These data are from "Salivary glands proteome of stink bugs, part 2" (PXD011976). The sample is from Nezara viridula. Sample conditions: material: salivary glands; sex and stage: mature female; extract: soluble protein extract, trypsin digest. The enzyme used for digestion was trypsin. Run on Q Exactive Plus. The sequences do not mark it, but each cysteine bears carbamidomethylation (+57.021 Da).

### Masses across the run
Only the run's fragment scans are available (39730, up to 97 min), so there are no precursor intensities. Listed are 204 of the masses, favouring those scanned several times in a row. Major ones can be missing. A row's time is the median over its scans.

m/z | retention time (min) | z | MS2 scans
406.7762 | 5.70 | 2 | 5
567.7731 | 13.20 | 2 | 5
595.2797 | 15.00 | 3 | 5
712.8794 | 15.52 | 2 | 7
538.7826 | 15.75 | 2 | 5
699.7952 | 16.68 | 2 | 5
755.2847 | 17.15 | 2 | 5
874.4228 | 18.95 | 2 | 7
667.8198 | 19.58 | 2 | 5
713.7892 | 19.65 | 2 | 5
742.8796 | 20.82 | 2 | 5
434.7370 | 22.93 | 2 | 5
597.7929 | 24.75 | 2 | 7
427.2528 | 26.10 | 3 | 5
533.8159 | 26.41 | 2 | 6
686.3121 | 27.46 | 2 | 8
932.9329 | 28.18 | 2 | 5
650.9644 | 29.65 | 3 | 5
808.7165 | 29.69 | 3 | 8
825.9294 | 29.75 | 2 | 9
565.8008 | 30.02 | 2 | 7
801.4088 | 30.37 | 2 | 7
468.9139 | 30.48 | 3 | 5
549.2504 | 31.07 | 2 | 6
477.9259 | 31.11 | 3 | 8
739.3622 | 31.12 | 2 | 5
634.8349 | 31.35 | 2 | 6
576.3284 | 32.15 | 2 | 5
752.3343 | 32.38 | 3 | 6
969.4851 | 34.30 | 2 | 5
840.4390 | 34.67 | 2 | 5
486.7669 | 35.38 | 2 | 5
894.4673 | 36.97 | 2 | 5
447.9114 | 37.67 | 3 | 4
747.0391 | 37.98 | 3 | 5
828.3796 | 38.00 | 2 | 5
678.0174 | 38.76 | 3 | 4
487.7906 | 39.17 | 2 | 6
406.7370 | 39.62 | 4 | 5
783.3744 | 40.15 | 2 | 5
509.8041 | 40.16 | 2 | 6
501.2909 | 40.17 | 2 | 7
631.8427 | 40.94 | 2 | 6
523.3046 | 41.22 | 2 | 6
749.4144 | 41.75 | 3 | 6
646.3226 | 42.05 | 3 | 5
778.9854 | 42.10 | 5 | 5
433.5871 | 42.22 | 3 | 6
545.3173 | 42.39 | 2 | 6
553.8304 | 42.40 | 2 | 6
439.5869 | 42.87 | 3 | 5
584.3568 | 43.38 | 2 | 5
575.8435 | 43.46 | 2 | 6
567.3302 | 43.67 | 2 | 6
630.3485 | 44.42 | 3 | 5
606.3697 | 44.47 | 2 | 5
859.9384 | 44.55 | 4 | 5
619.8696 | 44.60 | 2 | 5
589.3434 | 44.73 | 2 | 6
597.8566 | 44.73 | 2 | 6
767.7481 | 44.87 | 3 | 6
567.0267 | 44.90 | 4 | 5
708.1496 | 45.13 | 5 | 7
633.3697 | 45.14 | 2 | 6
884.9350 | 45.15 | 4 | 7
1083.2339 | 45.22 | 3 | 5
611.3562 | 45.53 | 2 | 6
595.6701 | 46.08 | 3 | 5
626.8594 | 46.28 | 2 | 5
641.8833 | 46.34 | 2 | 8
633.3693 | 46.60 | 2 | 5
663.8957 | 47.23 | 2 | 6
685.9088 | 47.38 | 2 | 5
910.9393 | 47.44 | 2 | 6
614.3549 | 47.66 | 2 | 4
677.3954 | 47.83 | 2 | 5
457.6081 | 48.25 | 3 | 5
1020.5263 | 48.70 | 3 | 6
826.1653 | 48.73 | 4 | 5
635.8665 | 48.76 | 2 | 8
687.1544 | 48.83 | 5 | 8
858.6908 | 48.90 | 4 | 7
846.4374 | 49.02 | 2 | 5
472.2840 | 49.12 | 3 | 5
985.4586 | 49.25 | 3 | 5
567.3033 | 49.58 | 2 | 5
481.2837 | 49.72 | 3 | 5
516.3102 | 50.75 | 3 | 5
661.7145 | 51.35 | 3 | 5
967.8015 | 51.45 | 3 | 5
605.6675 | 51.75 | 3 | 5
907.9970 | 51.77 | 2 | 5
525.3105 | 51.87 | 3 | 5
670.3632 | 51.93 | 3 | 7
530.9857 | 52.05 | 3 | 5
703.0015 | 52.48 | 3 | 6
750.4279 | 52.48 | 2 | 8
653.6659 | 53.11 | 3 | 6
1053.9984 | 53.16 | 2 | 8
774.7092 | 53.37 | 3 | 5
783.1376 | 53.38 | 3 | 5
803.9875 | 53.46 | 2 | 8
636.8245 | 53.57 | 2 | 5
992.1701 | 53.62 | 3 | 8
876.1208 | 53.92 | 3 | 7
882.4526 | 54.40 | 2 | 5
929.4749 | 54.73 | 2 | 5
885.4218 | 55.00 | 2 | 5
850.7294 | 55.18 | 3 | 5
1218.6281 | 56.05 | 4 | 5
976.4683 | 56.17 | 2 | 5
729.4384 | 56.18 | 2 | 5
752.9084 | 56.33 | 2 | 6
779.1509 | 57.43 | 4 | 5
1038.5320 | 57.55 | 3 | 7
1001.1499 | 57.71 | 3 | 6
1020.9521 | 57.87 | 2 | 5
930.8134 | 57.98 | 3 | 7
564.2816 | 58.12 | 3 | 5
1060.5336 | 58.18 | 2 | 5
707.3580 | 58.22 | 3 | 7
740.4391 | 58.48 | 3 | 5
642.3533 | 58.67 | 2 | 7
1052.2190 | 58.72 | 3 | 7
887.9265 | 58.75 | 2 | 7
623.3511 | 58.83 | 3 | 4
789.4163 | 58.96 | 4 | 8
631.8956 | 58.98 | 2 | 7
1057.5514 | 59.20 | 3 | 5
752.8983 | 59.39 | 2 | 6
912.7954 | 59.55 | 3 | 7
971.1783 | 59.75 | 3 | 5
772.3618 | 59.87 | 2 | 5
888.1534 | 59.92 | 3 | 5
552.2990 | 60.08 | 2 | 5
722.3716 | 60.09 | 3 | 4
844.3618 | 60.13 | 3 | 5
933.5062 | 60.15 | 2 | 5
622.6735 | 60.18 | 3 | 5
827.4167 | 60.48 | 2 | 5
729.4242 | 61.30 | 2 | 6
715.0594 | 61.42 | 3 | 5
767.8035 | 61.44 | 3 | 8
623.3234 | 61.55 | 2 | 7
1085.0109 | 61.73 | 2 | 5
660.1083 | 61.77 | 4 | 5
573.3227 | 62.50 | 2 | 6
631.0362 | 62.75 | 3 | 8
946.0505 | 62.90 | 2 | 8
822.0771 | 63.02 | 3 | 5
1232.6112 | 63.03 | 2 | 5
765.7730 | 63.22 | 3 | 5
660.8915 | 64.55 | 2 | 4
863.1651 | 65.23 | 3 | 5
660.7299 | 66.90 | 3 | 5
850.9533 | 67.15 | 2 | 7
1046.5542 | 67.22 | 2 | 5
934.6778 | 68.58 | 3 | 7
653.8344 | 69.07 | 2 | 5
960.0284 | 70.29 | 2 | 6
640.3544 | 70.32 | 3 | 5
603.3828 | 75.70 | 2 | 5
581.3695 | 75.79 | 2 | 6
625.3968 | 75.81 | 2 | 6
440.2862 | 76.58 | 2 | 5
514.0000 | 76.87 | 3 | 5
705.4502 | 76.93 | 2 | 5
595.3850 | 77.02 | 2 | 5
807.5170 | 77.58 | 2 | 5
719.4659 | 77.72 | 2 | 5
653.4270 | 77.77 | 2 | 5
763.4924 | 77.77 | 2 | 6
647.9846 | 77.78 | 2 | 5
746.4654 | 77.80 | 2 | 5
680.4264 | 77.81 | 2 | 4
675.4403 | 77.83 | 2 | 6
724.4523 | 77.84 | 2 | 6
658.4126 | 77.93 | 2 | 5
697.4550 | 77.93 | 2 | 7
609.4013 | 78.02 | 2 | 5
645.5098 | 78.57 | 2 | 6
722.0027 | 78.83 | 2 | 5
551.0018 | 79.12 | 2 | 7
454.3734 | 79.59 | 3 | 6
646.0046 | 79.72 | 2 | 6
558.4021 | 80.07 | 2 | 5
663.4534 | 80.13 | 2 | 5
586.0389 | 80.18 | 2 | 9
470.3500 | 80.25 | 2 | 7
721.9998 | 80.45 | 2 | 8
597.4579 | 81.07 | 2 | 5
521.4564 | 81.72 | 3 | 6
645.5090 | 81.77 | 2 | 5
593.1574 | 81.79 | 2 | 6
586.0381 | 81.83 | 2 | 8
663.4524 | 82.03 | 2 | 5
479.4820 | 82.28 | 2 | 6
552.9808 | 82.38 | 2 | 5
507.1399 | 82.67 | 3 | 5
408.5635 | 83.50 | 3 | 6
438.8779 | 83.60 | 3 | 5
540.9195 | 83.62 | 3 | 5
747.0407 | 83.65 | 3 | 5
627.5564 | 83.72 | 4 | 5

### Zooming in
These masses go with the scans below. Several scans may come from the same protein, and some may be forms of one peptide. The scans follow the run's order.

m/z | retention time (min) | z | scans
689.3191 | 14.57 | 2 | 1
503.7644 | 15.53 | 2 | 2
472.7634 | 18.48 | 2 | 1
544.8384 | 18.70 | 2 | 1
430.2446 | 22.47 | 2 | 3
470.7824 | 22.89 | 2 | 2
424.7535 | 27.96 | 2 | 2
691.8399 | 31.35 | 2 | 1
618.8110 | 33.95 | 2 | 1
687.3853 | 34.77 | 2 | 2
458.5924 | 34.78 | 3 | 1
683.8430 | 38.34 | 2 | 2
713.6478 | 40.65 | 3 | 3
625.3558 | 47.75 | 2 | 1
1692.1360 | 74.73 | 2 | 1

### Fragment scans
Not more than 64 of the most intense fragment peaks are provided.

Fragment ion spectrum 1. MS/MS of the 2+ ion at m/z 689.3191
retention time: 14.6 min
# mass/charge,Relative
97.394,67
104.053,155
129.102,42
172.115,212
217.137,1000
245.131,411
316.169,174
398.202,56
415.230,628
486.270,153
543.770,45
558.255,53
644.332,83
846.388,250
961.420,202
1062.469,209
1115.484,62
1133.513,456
Interpretation: MIATDSDGTAPGNK
P(correct): 0.99
Matched peaks:
104.053 imm. M
129.102 y1-H2O
217.137 a2
245.131 b2
316.169 b3
398.202 y4-NH3
415.230 y4
486.270 y5
558.255 y12-H2O++
644.332 y7
846.388 y9
961.420 y10
1062.469 y11
1115.484 y12-H2O
1133.513 y12

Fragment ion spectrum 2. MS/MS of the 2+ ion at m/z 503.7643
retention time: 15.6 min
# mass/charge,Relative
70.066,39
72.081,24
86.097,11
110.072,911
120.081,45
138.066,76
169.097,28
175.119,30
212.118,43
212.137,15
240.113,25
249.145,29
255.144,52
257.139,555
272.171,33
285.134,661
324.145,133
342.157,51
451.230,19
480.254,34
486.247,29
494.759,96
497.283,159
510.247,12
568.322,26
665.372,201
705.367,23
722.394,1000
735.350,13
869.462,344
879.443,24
Interpretation: HFGPAPGAPR
P(correct): 0.99
Matched peaks:
70.066 imm. P
110.072 imm. H
120.081 imm. F
169.097 internal-PA
175.119 y1
249.145 y5++
255.144 y2-NH3
257.139 a2
272.171 y2
285.134 b2
324.145 b3-H2O
342.157 b3
480.254 y5-NH3
494.759 p-H2O++
497.283 y5
510.247 b5
568.322 y6
665.372 y7
705.367 y8-NH3
722.394 y8
735.350 b8
869.462 y9

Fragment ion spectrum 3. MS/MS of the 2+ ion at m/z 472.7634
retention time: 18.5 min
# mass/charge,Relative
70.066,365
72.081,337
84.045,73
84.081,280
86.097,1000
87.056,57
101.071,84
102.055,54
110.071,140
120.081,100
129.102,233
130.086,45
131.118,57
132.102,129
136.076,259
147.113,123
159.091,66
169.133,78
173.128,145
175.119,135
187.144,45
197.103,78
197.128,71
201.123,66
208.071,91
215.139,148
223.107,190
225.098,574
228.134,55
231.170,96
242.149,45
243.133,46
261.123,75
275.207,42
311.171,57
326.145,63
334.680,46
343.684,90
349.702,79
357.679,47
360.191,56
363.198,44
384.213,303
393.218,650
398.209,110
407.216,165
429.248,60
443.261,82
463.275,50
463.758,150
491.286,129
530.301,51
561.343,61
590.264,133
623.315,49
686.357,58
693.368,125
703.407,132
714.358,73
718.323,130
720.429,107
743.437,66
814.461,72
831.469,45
Interpretation: SHTKPYVL
P(correct): 0.98
Matched peaks:
70.066 imm. P
72.081 imm. V
84.081 imm. K-NH3
86.097 imm. L/I
110.071 imm. H
132.102 y1
136.076 imm. Y
197.103 a2
225.098 b2
231.170 y2
261.123 internal-PY
326.145 b3
357.679 b6++
360.191 internal-PYV
398.209 b7-H2O++
407.216 b7++
429.248 y7++
463.758 p-H2O++
491.286 y4
686.357 a6
703.407 y6-NH3
714.358 b6
720.429 y6

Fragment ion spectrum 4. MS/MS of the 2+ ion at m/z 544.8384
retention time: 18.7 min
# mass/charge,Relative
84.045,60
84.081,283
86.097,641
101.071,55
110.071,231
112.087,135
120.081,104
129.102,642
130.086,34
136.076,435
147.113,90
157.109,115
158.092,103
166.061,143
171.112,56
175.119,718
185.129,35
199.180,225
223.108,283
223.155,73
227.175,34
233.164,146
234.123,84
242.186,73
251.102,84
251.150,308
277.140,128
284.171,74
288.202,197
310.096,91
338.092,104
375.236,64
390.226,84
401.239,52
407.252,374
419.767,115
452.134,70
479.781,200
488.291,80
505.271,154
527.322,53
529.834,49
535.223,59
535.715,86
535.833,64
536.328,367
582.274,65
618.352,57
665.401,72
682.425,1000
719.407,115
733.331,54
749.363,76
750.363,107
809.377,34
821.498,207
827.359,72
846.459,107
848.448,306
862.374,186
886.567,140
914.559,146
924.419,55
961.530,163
Interpretation: IHRPPLSLR
P(correct): 0.99
Matched peaks:
86.097 imm. L/I
110.071 imm. H
112.087 imm. R-NH3
157.109 y1-H2O
158.092 y1-NH3
175.119 y1
223.155 a2
251.150 b2
288.202 y2
375.236 y3
390.226 b3-NH3
401.239 b7++
407.252 b3
419.767 y7++
479.781 y8-NH3++
488.291 y8++
535.833 p-H2O++
536.328 p-NH3++
665.401 y6-NH3
682.425 y6
821.498 y7-NH3
886.567 a8
914.559 b8

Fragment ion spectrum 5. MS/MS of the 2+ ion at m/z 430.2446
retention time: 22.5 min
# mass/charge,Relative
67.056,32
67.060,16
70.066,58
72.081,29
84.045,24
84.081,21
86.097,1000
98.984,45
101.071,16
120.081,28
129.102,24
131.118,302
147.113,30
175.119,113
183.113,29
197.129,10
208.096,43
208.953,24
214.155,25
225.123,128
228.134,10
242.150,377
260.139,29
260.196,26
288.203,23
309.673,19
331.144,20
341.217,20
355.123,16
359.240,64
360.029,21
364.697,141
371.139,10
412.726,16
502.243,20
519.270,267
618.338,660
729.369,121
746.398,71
Interpretation: LQVCALR
P(correct): 0.99
Matched peaks:
72.081 imm. V
84.045 imm. Q-NH3
86.097 imm. L/I
101.071 imm. Q
175.119 y1
214.155 a2
225.123 b2-NH3
228.134 internal-QV
242.150 b2
260.139 y4++
288.203 y2
309.673 y5++
331.144 internal-VCA
341.217 b3
359.240 y3
502.243 y4-NH3
519.270 y4
618.338 y5
729.369 y6-NH3
746.398 y6

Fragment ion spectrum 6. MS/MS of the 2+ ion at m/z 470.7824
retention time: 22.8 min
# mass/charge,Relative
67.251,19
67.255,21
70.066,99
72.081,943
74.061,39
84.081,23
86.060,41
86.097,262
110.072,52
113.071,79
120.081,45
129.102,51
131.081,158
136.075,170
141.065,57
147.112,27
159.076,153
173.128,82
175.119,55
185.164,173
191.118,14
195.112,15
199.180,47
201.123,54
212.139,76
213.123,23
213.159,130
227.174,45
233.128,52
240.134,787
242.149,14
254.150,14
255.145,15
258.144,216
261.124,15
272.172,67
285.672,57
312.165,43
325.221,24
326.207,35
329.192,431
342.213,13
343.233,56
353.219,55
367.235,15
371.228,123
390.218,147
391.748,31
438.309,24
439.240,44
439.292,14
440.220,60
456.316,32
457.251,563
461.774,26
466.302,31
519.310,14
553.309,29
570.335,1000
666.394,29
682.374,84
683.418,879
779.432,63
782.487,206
Interpretation: GTVLLQGPR
P(correct): 0.99
Matched peaks:
70.066 imm. P
72.081 imm. V
74.061 imm. T
86.097 imm. L/I
131.081 a2
141.065 b2-H2O
159.076 b2
173.128 internal-TV-CO
175.119 y1
185.164 internal-VL-CO
199.180 internal-LL-CO
201.123 internal-TV
213.159 internal-VL
227.174 internal-LL
240.134 b3-H2O
242.149 internal-LQ
255.145 y2-NH3
258.144 b3
272.172 y2
285.672 y5++
312.165 y3-NH3
329.192 y3
342.213 y6++
343.233 a4
353.219 b4-H2O
371.228 b4
391.748 y7++
439.240 y4-H2O
440.220 y4-NH3
457.251 y4
461.774 p-H2O++
466.302 b5-H2O
553.309 y5-NH3
570.335 y5
666.394 y6-NH3
683.418 y6
782.487 y7

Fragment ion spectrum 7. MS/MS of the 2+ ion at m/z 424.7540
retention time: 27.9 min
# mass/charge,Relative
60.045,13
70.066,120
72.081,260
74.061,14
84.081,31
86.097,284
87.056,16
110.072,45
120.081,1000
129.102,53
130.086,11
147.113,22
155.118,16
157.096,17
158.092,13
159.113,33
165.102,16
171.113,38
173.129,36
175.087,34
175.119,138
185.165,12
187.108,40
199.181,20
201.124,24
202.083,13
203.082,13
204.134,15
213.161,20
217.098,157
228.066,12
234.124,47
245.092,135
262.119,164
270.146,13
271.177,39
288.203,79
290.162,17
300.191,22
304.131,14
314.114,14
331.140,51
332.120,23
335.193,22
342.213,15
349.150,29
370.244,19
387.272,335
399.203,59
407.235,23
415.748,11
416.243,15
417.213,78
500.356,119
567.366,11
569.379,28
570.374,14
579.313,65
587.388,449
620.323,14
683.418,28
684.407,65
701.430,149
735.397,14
Interpretation: FNSIVLR
P(correct): 0.99
Matched peaks:
60.045 imm. S
72.081 imm. V
86.097 imm. L/I
87.056 imm. N
120.081 imm. F
158.092 y1-NH3
173.129 internal-SI-CO
175.119 y1
185.165 internal-IV-CO
201.124 internal-SI
202.083 internal-NS
213.161 internal-IV
234.124 a2
245.092 b2-NH3
262.119 b2
271.177 y2-NH3
288.203 y2
300.191 internal-SIV
331.140 b3-H2O
332.120 b3-NH3
342.213 y6-H2O++
349.150 b3
370.244 y3-NH3
387.272 y3
415.748 p-H2O++
416.243 p-NH3++
500.356 y4
569.379 y5-H2O
587.388 y5
683.418 y6-H2O
684.407 y6-NH3
701.430 y6

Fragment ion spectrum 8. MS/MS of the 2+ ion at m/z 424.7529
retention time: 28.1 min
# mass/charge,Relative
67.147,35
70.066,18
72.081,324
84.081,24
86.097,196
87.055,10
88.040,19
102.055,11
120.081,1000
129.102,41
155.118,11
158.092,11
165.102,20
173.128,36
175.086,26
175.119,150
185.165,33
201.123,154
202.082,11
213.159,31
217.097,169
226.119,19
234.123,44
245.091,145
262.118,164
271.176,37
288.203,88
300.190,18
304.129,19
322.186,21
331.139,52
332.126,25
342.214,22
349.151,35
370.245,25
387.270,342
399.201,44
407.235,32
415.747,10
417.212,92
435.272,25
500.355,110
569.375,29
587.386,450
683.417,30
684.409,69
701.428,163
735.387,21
Same precursor as scan 7 and at about the same time. Shared peaks include scan 7's b2, b3, y1, y2, y3, y4, y5 and y6.
Interpretation: FNSIVLR
P(correct): 0.99
Matched peaks:
72.081 imm. V
86.097 imm. L/I
87.055 imm. N
120.081 imm. F
158.092 y1-NH3
173.128 internal-SI-CO
175.119 y1
185.165 internal-IV-CO
201.123 internal-SI
202.082 internal-NS
213.159 internal-IV
234.123 a2
245.091 b2-NH3
262.118 b2
271.176 y2-NH3
288.203 y2
300.190 internal-SIV
331.139 b3-H2O
332.126 b3-NH3
342.214 y6-H2O++
349.151 b3
370.245 y3-NH3
387.270 y3
415.747 p-H2O++
500.355 y4
569.375 y5-H2O
587.386 y5
683.417 y6-H2O
684.409 y6-NH3
701.428 y6

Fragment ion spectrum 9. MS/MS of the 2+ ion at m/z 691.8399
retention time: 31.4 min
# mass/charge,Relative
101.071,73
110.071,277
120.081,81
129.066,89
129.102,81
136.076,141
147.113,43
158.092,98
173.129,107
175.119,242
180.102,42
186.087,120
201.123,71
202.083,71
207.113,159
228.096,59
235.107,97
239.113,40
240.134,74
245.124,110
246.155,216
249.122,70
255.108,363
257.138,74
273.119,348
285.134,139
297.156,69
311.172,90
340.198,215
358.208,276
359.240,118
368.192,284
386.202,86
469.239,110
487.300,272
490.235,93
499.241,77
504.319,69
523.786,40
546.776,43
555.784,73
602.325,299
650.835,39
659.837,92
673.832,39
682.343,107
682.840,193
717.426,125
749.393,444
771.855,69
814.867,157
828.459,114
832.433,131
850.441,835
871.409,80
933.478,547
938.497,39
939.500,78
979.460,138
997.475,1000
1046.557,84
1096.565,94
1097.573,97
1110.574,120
Interpretation: AGGSIM[Oxidation]TFDQLAR
P(correct): 0.99
Matched peaks:
101.071 a2
120.081 imm. F
129.066 b2
158.092 a3
173.129 internal-SI-CO
175.119 y1
186.087 b3
201.123 internal-SI
202.083 internal-GGS
245.124 a4
246.155 y2
249.122 internal-TF
255.108 b4-H2O
273.119 b4
358.208 a5
359.240 y3
368.192 b5-H2O
386.202 b5
469.239 b6-CH4SO
487.300 y4
490.235 y8-H2O++
499.241 y8++
523.786 y9-CH4SO++
546.776 y9-H2O++
555.784 y9++
602.325 y5
659.837 p-CH4SO++
682.840 p-H2O++
749.393 y6
832.433 y7-H2O
850.441 y7
933.478 y8-CH4SO
979.460 y8-H2O
997.475 y8
1046.557 y9-CH4SO

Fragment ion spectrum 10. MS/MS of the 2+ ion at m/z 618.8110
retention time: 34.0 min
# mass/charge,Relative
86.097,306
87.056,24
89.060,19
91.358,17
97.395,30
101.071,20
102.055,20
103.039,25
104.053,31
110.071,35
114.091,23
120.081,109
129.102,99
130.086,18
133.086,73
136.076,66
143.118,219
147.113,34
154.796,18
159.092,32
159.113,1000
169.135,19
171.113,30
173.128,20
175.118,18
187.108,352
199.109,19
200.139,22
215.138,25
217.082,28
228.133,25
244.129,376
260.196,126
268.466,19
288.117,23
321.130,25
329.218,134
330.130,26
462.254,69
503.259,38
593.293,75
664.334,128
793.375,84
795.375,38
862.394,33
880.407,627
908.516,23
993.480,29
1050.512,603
Interpretation: SVGISEAMSDLK
P(correct): 0.99
Matched peaks:
86.097 imm. L/I
102.055 imm. E
104.053 imm. M
129.102 y1-H2O
130.086 y1-NH3
143.118 internal-GI-CO
147.113 y1
159.113 a2
171.113 internal-GI
187.108 b2
217.082 internal-SE
244.129 b3
260.196 y2
288.117 internal-SEA
462.254 y4
593.293 y5
664.334 y6
793.375 y7
862.394 b9
880.407 y8
1050.512 y10

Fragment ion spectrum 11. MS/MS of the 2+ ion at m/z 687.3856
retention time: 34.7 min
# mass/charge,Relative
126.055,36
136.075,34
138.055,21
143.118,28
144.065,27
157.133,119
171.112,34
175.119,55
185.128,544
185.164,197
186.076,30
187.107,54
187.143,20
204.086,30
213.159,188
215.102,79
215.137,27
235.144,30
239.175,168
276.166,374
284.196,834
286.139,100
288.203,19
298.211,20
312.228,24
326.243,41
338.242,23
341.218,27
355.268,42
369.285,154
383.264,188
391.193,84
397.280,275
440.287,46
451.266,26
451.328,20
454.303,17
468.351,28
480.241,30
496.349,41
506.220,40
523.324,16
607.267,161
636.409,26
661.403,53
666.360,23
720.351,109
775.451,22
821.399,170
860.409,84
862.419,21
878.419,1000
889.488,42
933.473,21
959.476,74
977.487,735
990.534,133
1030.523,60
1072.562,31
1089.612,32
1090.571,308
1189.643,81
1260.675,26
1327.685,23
Interpretation: IAVIVGTITDDTR
P(correct): 0.99
Matched peaks:
143.118 internal-AV-CO
157.133 a2
171.112 internal-AV
175.119 y1
185.128 b2
185.164 internal-VI-CO
187.143 internal-TI-CO
213.159 internal-VI
215.137 internal-TI
276.166 y2
284.196 b3
312.228 internal-VIV
369.285 a4
383.264 internal-AVIV
391.193 y3
397.280 b4
468.351 a5
480.241 y9-H2O++
496.349 b5
506.220 y4
607.267 y5
636.409 b7-H2O
720.351 y6
821.399 y7
860.409 y8-H2O
878.419 y8
959.476 y9-H2O
977.487 y9
1072.562 y10-H2O
1090.571 y10
1189.643 y11
1260.675 y12

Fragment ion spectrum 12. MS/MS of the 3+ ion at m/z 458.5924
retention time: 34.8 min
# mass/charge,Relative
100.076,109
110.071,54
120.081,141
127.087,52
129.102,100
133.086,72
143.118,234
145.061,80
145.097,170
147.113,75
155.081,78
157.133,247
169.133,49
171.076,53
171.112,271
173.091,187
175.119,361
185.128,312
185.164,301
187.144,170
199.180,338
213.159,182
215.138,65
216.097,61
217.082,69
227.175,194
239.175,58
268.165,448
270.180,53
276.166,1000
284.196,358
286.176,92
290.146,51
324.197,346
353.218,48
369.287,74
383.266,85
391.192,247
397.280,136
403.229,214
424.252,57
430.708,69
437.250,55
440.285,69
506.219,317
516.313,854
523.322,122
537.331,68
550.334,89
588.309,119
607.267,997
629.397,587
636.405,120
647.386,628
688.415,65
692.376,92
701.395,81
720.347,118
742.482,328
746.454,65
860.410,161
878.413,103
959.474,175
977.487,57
Same neutral mass as scan 11, in a different charge state and at about the same time. Shared peaks include scan 11's y1, y2, y3, y4, y5, y6, y8 and y9.
Interpretation: IAVIVGTITDDTR
P(correct): 0.99
Matched peaks:
157.133 a2
175.119 y1
185.128 b2
270.180 internal-IVG
276.166 y2
284.196 b3
369.287 a4
383.266 internal-AVIV
391.192 y3
397.280 b4
430.708 y8-H2O++
506.219 y4
607.267 y5
636.405 b7-H2O
720.347 y6
860.410 y8-H2O
878.413 y8
959.474 y9-H2O
977.487 y9

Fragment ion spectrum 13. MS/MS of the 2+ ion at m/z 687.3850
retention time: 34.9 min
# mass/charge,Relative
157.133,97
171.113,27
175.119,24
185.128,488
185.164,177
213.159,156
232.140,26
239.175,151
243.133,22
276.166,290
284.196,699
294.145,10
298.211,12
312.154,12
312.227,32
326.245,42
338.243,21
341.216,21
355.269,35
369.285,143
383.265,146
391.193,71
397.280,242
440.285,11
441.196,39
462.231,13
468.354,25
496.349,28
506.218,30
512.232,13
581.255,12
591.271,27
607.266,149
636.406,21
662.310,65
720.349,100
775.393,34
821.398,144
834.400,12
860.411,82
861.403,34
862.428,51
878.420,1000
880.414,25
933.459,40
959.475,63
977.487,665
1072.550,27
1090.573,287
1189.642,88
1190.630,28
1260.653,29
Same neutral mass as scan 12, at another charge and at about the same time. Shared peaks include that scan's y1, y2, y3, y4, y5, y6, y8 and y9.
Interpretation: IAVIVGTITDDTR
P(correct): 0.99
Matched peaks:
157.133 a2
171.113 internal-AV
175.119 y1
185.128 b2
185.164 internal-VI-CO
213.159 internal-VI
276.166 y2
284.196 b3
312.227 internal-VIV
369.285 a4
383.265 internal-AVIV
391.193 y3
397.280 b4
468.354 a5
496.349 b5
506.218 y4
607.266 y5
636.406 b7-H2O
720.349 y6
821.398 y7
860.411 y8-H2O
878.420 y8
959.475 y9-H2O
977.487 y9
1090.573 y10
1189.642 y11

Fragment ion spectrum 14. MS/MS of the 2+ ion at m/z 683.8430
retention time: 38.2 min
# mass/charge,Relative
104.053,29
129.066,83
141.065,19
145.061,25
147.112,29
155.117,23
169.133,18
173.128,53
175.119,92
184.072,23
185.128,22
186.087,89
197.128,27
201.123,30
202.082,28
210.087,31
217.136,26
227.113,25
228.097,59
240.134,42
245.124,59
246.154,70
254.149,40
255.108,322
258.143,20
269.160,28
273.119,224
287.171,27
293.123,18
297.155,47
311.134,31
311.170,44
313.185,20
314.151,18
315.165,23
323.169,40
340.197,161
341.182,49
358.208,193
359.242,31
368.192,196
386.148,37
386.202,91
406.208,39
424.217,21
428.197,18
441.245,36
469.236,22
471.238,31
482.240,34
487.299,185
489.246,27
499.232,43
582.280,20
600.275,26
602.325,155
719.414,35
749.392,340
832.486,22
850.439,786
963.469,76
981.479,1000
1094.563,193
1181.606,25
Compared with scan 9, the neutral mass is about 15.99 Da lighter. The peaks in common include scan 9's b5, y1, y2, y3, y4, y5, y6 and y7. Moved by the same mass: that scan's y8 to 981.479.
Interpretation: AGGSIMTFDQLAR
P(correct): 0.99
Matched peaks:
104.053 imm. M
129.066 b2
145.061 internal-GS
173.128 internal-SI-CO
175.119 y1
184.072 internal-GGS-H2O
185.128 internal-LA
186.087 b3
201.123 internal-SI
202.082 internal-GGS
240.134 internal-GSI-H2O
245.124 a4
246.154 y2
255.108 b4-H2O
258.143 internal-GSI
273.119 b4
313.185 internal-QLA
315.165 internal-GGSI
358.208 a5
359.242 y3
368.192 b5-H2O
386.202 b5
482.240 y8-H2O++
487.299 y4
499.232 b6-H2O
600.275 b7-H2O
602.325 y5
749.392 y6
850.439 y7
963.469 y8-H2O
981.479 y8
1094.563 y9
1181.606 y10

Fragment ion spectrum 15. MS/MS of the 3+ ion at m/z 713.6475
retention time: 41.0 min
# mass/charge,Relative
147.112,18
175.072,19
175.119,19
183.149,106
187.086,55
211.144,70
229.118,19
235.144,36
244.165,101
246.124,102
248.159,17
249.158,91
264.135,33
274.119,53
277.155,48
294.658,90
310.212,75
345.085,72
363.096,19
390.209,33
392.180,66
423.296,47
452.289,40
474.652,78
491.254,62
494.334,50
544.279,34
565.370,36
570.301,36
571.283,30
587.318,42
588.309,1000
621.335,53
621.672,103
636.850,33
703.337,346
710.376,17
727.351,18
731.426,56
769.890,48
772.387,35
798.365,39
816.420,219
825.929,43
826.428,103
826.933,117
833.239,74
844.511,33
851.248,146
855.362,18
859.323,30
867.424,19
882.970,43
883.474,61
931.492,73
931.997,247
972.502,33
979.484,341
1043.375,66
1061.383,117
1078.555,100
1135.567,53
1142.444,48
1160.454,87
Interpretation: unidentified

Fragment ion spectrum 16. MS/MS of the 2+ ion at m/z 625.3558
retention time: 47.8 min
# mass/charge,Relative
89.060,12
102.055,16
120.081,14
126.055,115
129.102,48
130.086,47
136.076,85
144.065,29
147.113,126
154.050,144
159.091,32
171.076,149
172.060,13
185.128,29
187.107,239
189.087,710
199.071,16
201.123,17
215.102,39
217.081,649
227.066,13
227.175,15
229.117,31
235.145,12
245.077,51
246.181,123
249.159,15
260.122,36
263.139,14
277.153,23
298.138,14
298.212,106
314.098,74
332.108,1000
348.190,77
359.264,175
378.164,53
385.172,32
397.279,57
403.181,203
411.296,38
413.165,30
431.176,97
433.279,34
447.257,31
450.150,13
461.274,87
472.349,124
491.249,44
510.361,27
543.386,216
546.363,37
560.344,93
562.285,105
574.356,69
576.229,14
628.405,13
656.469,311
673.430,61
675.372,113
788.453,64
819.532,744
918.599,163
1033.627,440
Interpretation: SEDVYLALLVK
P(correct): 0.99
Matched peaks:
102.055 imm. E
129.102 y1-H2O
130.086 y1-NH3
136.076 imm. Y
147.113 y1
185.128 internal-LA
187.107 internal-DV-CO
189.087 a2
199.071 b2-H2O
215.102 internal-DV
217.081 b2
227.066 internal-ED-H2O
227.175 internal-LL
235.145 internal-VY-CO
245.077 internal-ED
246.181 y2
249.159 internal-YL-CO
263.139 internal-VY
277.153 internal-YL
298.212 internal-LAL
314.098 b3-H2O
332.108 b3
348.190 internal-YLA
359.264 y3
378.164 internal-DVY
397.279 internal-ALLV
403.181 a4
411.296 internal-LALL
413.165 b4-H2O
431.176 b4
447.257 internal-VYLA
461.274 internal-YLAL
472.349 y4
491.249 internal-DVYL
543.386 y5
576.229 b5-H2O
656.469 y6
819.532 y7
918.599 y8
1033.627 y9

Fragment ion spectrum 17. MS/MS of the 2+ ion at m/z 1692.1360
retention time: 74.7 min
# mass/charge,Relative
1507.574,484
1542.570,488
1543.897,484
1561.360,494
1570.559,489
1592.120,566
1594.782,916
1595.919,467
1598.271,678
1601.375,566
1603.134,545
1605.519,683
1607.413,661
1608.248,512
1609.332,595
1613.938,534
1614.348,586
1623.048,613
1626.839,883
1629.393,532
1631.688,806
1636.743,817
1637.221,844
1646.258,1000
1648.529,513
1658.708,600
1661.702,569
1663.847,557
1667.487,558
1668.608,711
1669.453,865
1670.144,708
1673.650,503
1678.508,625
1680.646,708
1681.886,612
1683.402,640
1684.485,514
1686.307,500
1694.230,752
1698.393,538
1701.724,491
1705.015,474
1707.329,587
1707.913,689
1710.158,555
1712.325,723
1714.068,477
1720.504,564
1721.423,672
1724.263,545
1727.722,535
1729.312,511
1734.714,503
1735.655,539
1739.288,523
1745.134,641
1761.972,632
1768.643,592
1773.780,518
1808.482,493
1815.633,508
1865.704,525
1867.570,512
Interpretation: no confident match

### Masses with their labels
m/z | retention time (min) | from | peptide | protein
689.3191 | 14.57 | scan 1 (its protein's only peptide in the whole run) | MIATDSDGTAPGNK | Cadherin domain-containing protein (A0A9P0HEP3) (rests on one peptide)
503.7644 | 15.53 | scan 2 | HFGPAPGAPR | Large ribosomal subunit protein eL18 (A0A9P0H9X4)
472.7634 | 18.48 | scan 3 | SHTKPYVL | Large ribosomal subunit protein eL18 (A0A9P0H9X4)
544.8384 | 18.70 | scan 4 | IHRPPLSLR | Large ribosomal subunit protein eL18 (A0A9P0H9X4)
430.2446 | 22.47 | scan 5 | LQVCALR | Large ribosomal subunit protein eL18 (A0A9P0H9X4)
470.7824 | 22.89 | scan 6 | GTVLLQGPR | Large ribosomal subunit protein eL18 (A0A9P0H9X4)
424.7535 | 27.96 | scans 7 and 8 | FNSIVLR | Large ribosomal subunit protein eL18 (A0A9P0H9X4)
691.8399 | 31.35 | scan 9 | AGGSIM[Oxidation]TFDQLAR | Large ribosomal subunit protein eL18 (A0A9P0H9X4)
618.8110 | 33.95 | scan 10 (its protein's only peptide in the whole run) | SVGISEAMSDLK | Prefoldin subunit 4 (A0A9P0H9U0) (rests on one peptide)
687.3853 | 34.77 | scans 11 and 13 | IAVIVGTITDDTR | Large ribosomal subunit protein eL18 (A0A9P0H9X4)
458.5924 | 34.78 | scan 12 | IAVIVGTITDDTR | Large ribosomal subunit protein eL18 (A0A9P0H9X4)
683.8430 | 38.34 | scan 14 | AGGSIMTFDQLAR | Large ribosomal subunit protein eL18 (A0A9P0H9X4)
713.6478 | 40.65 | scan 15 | unknown | -
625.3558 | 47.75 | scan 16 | SEDVYLALLVK | Large ribosomal subunit protein eL18 (A0A9P0H9X4)
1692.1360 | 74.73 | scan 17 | unknown | -

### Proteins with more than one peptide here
- Scans 2, 3, 4, 5, 6, 7, 8, 9, 11, 12, 13, 14 and 16: 9 peptides of Large ribosomal subunit protein eL18 (NEZAVI_LOCUS7812, A0A9P0H9X4). These scans cover residues 20-30, 43-49, 56-64, 79-91, 98-104, 116-128, 135-143 and 151-168 of its 188 residues.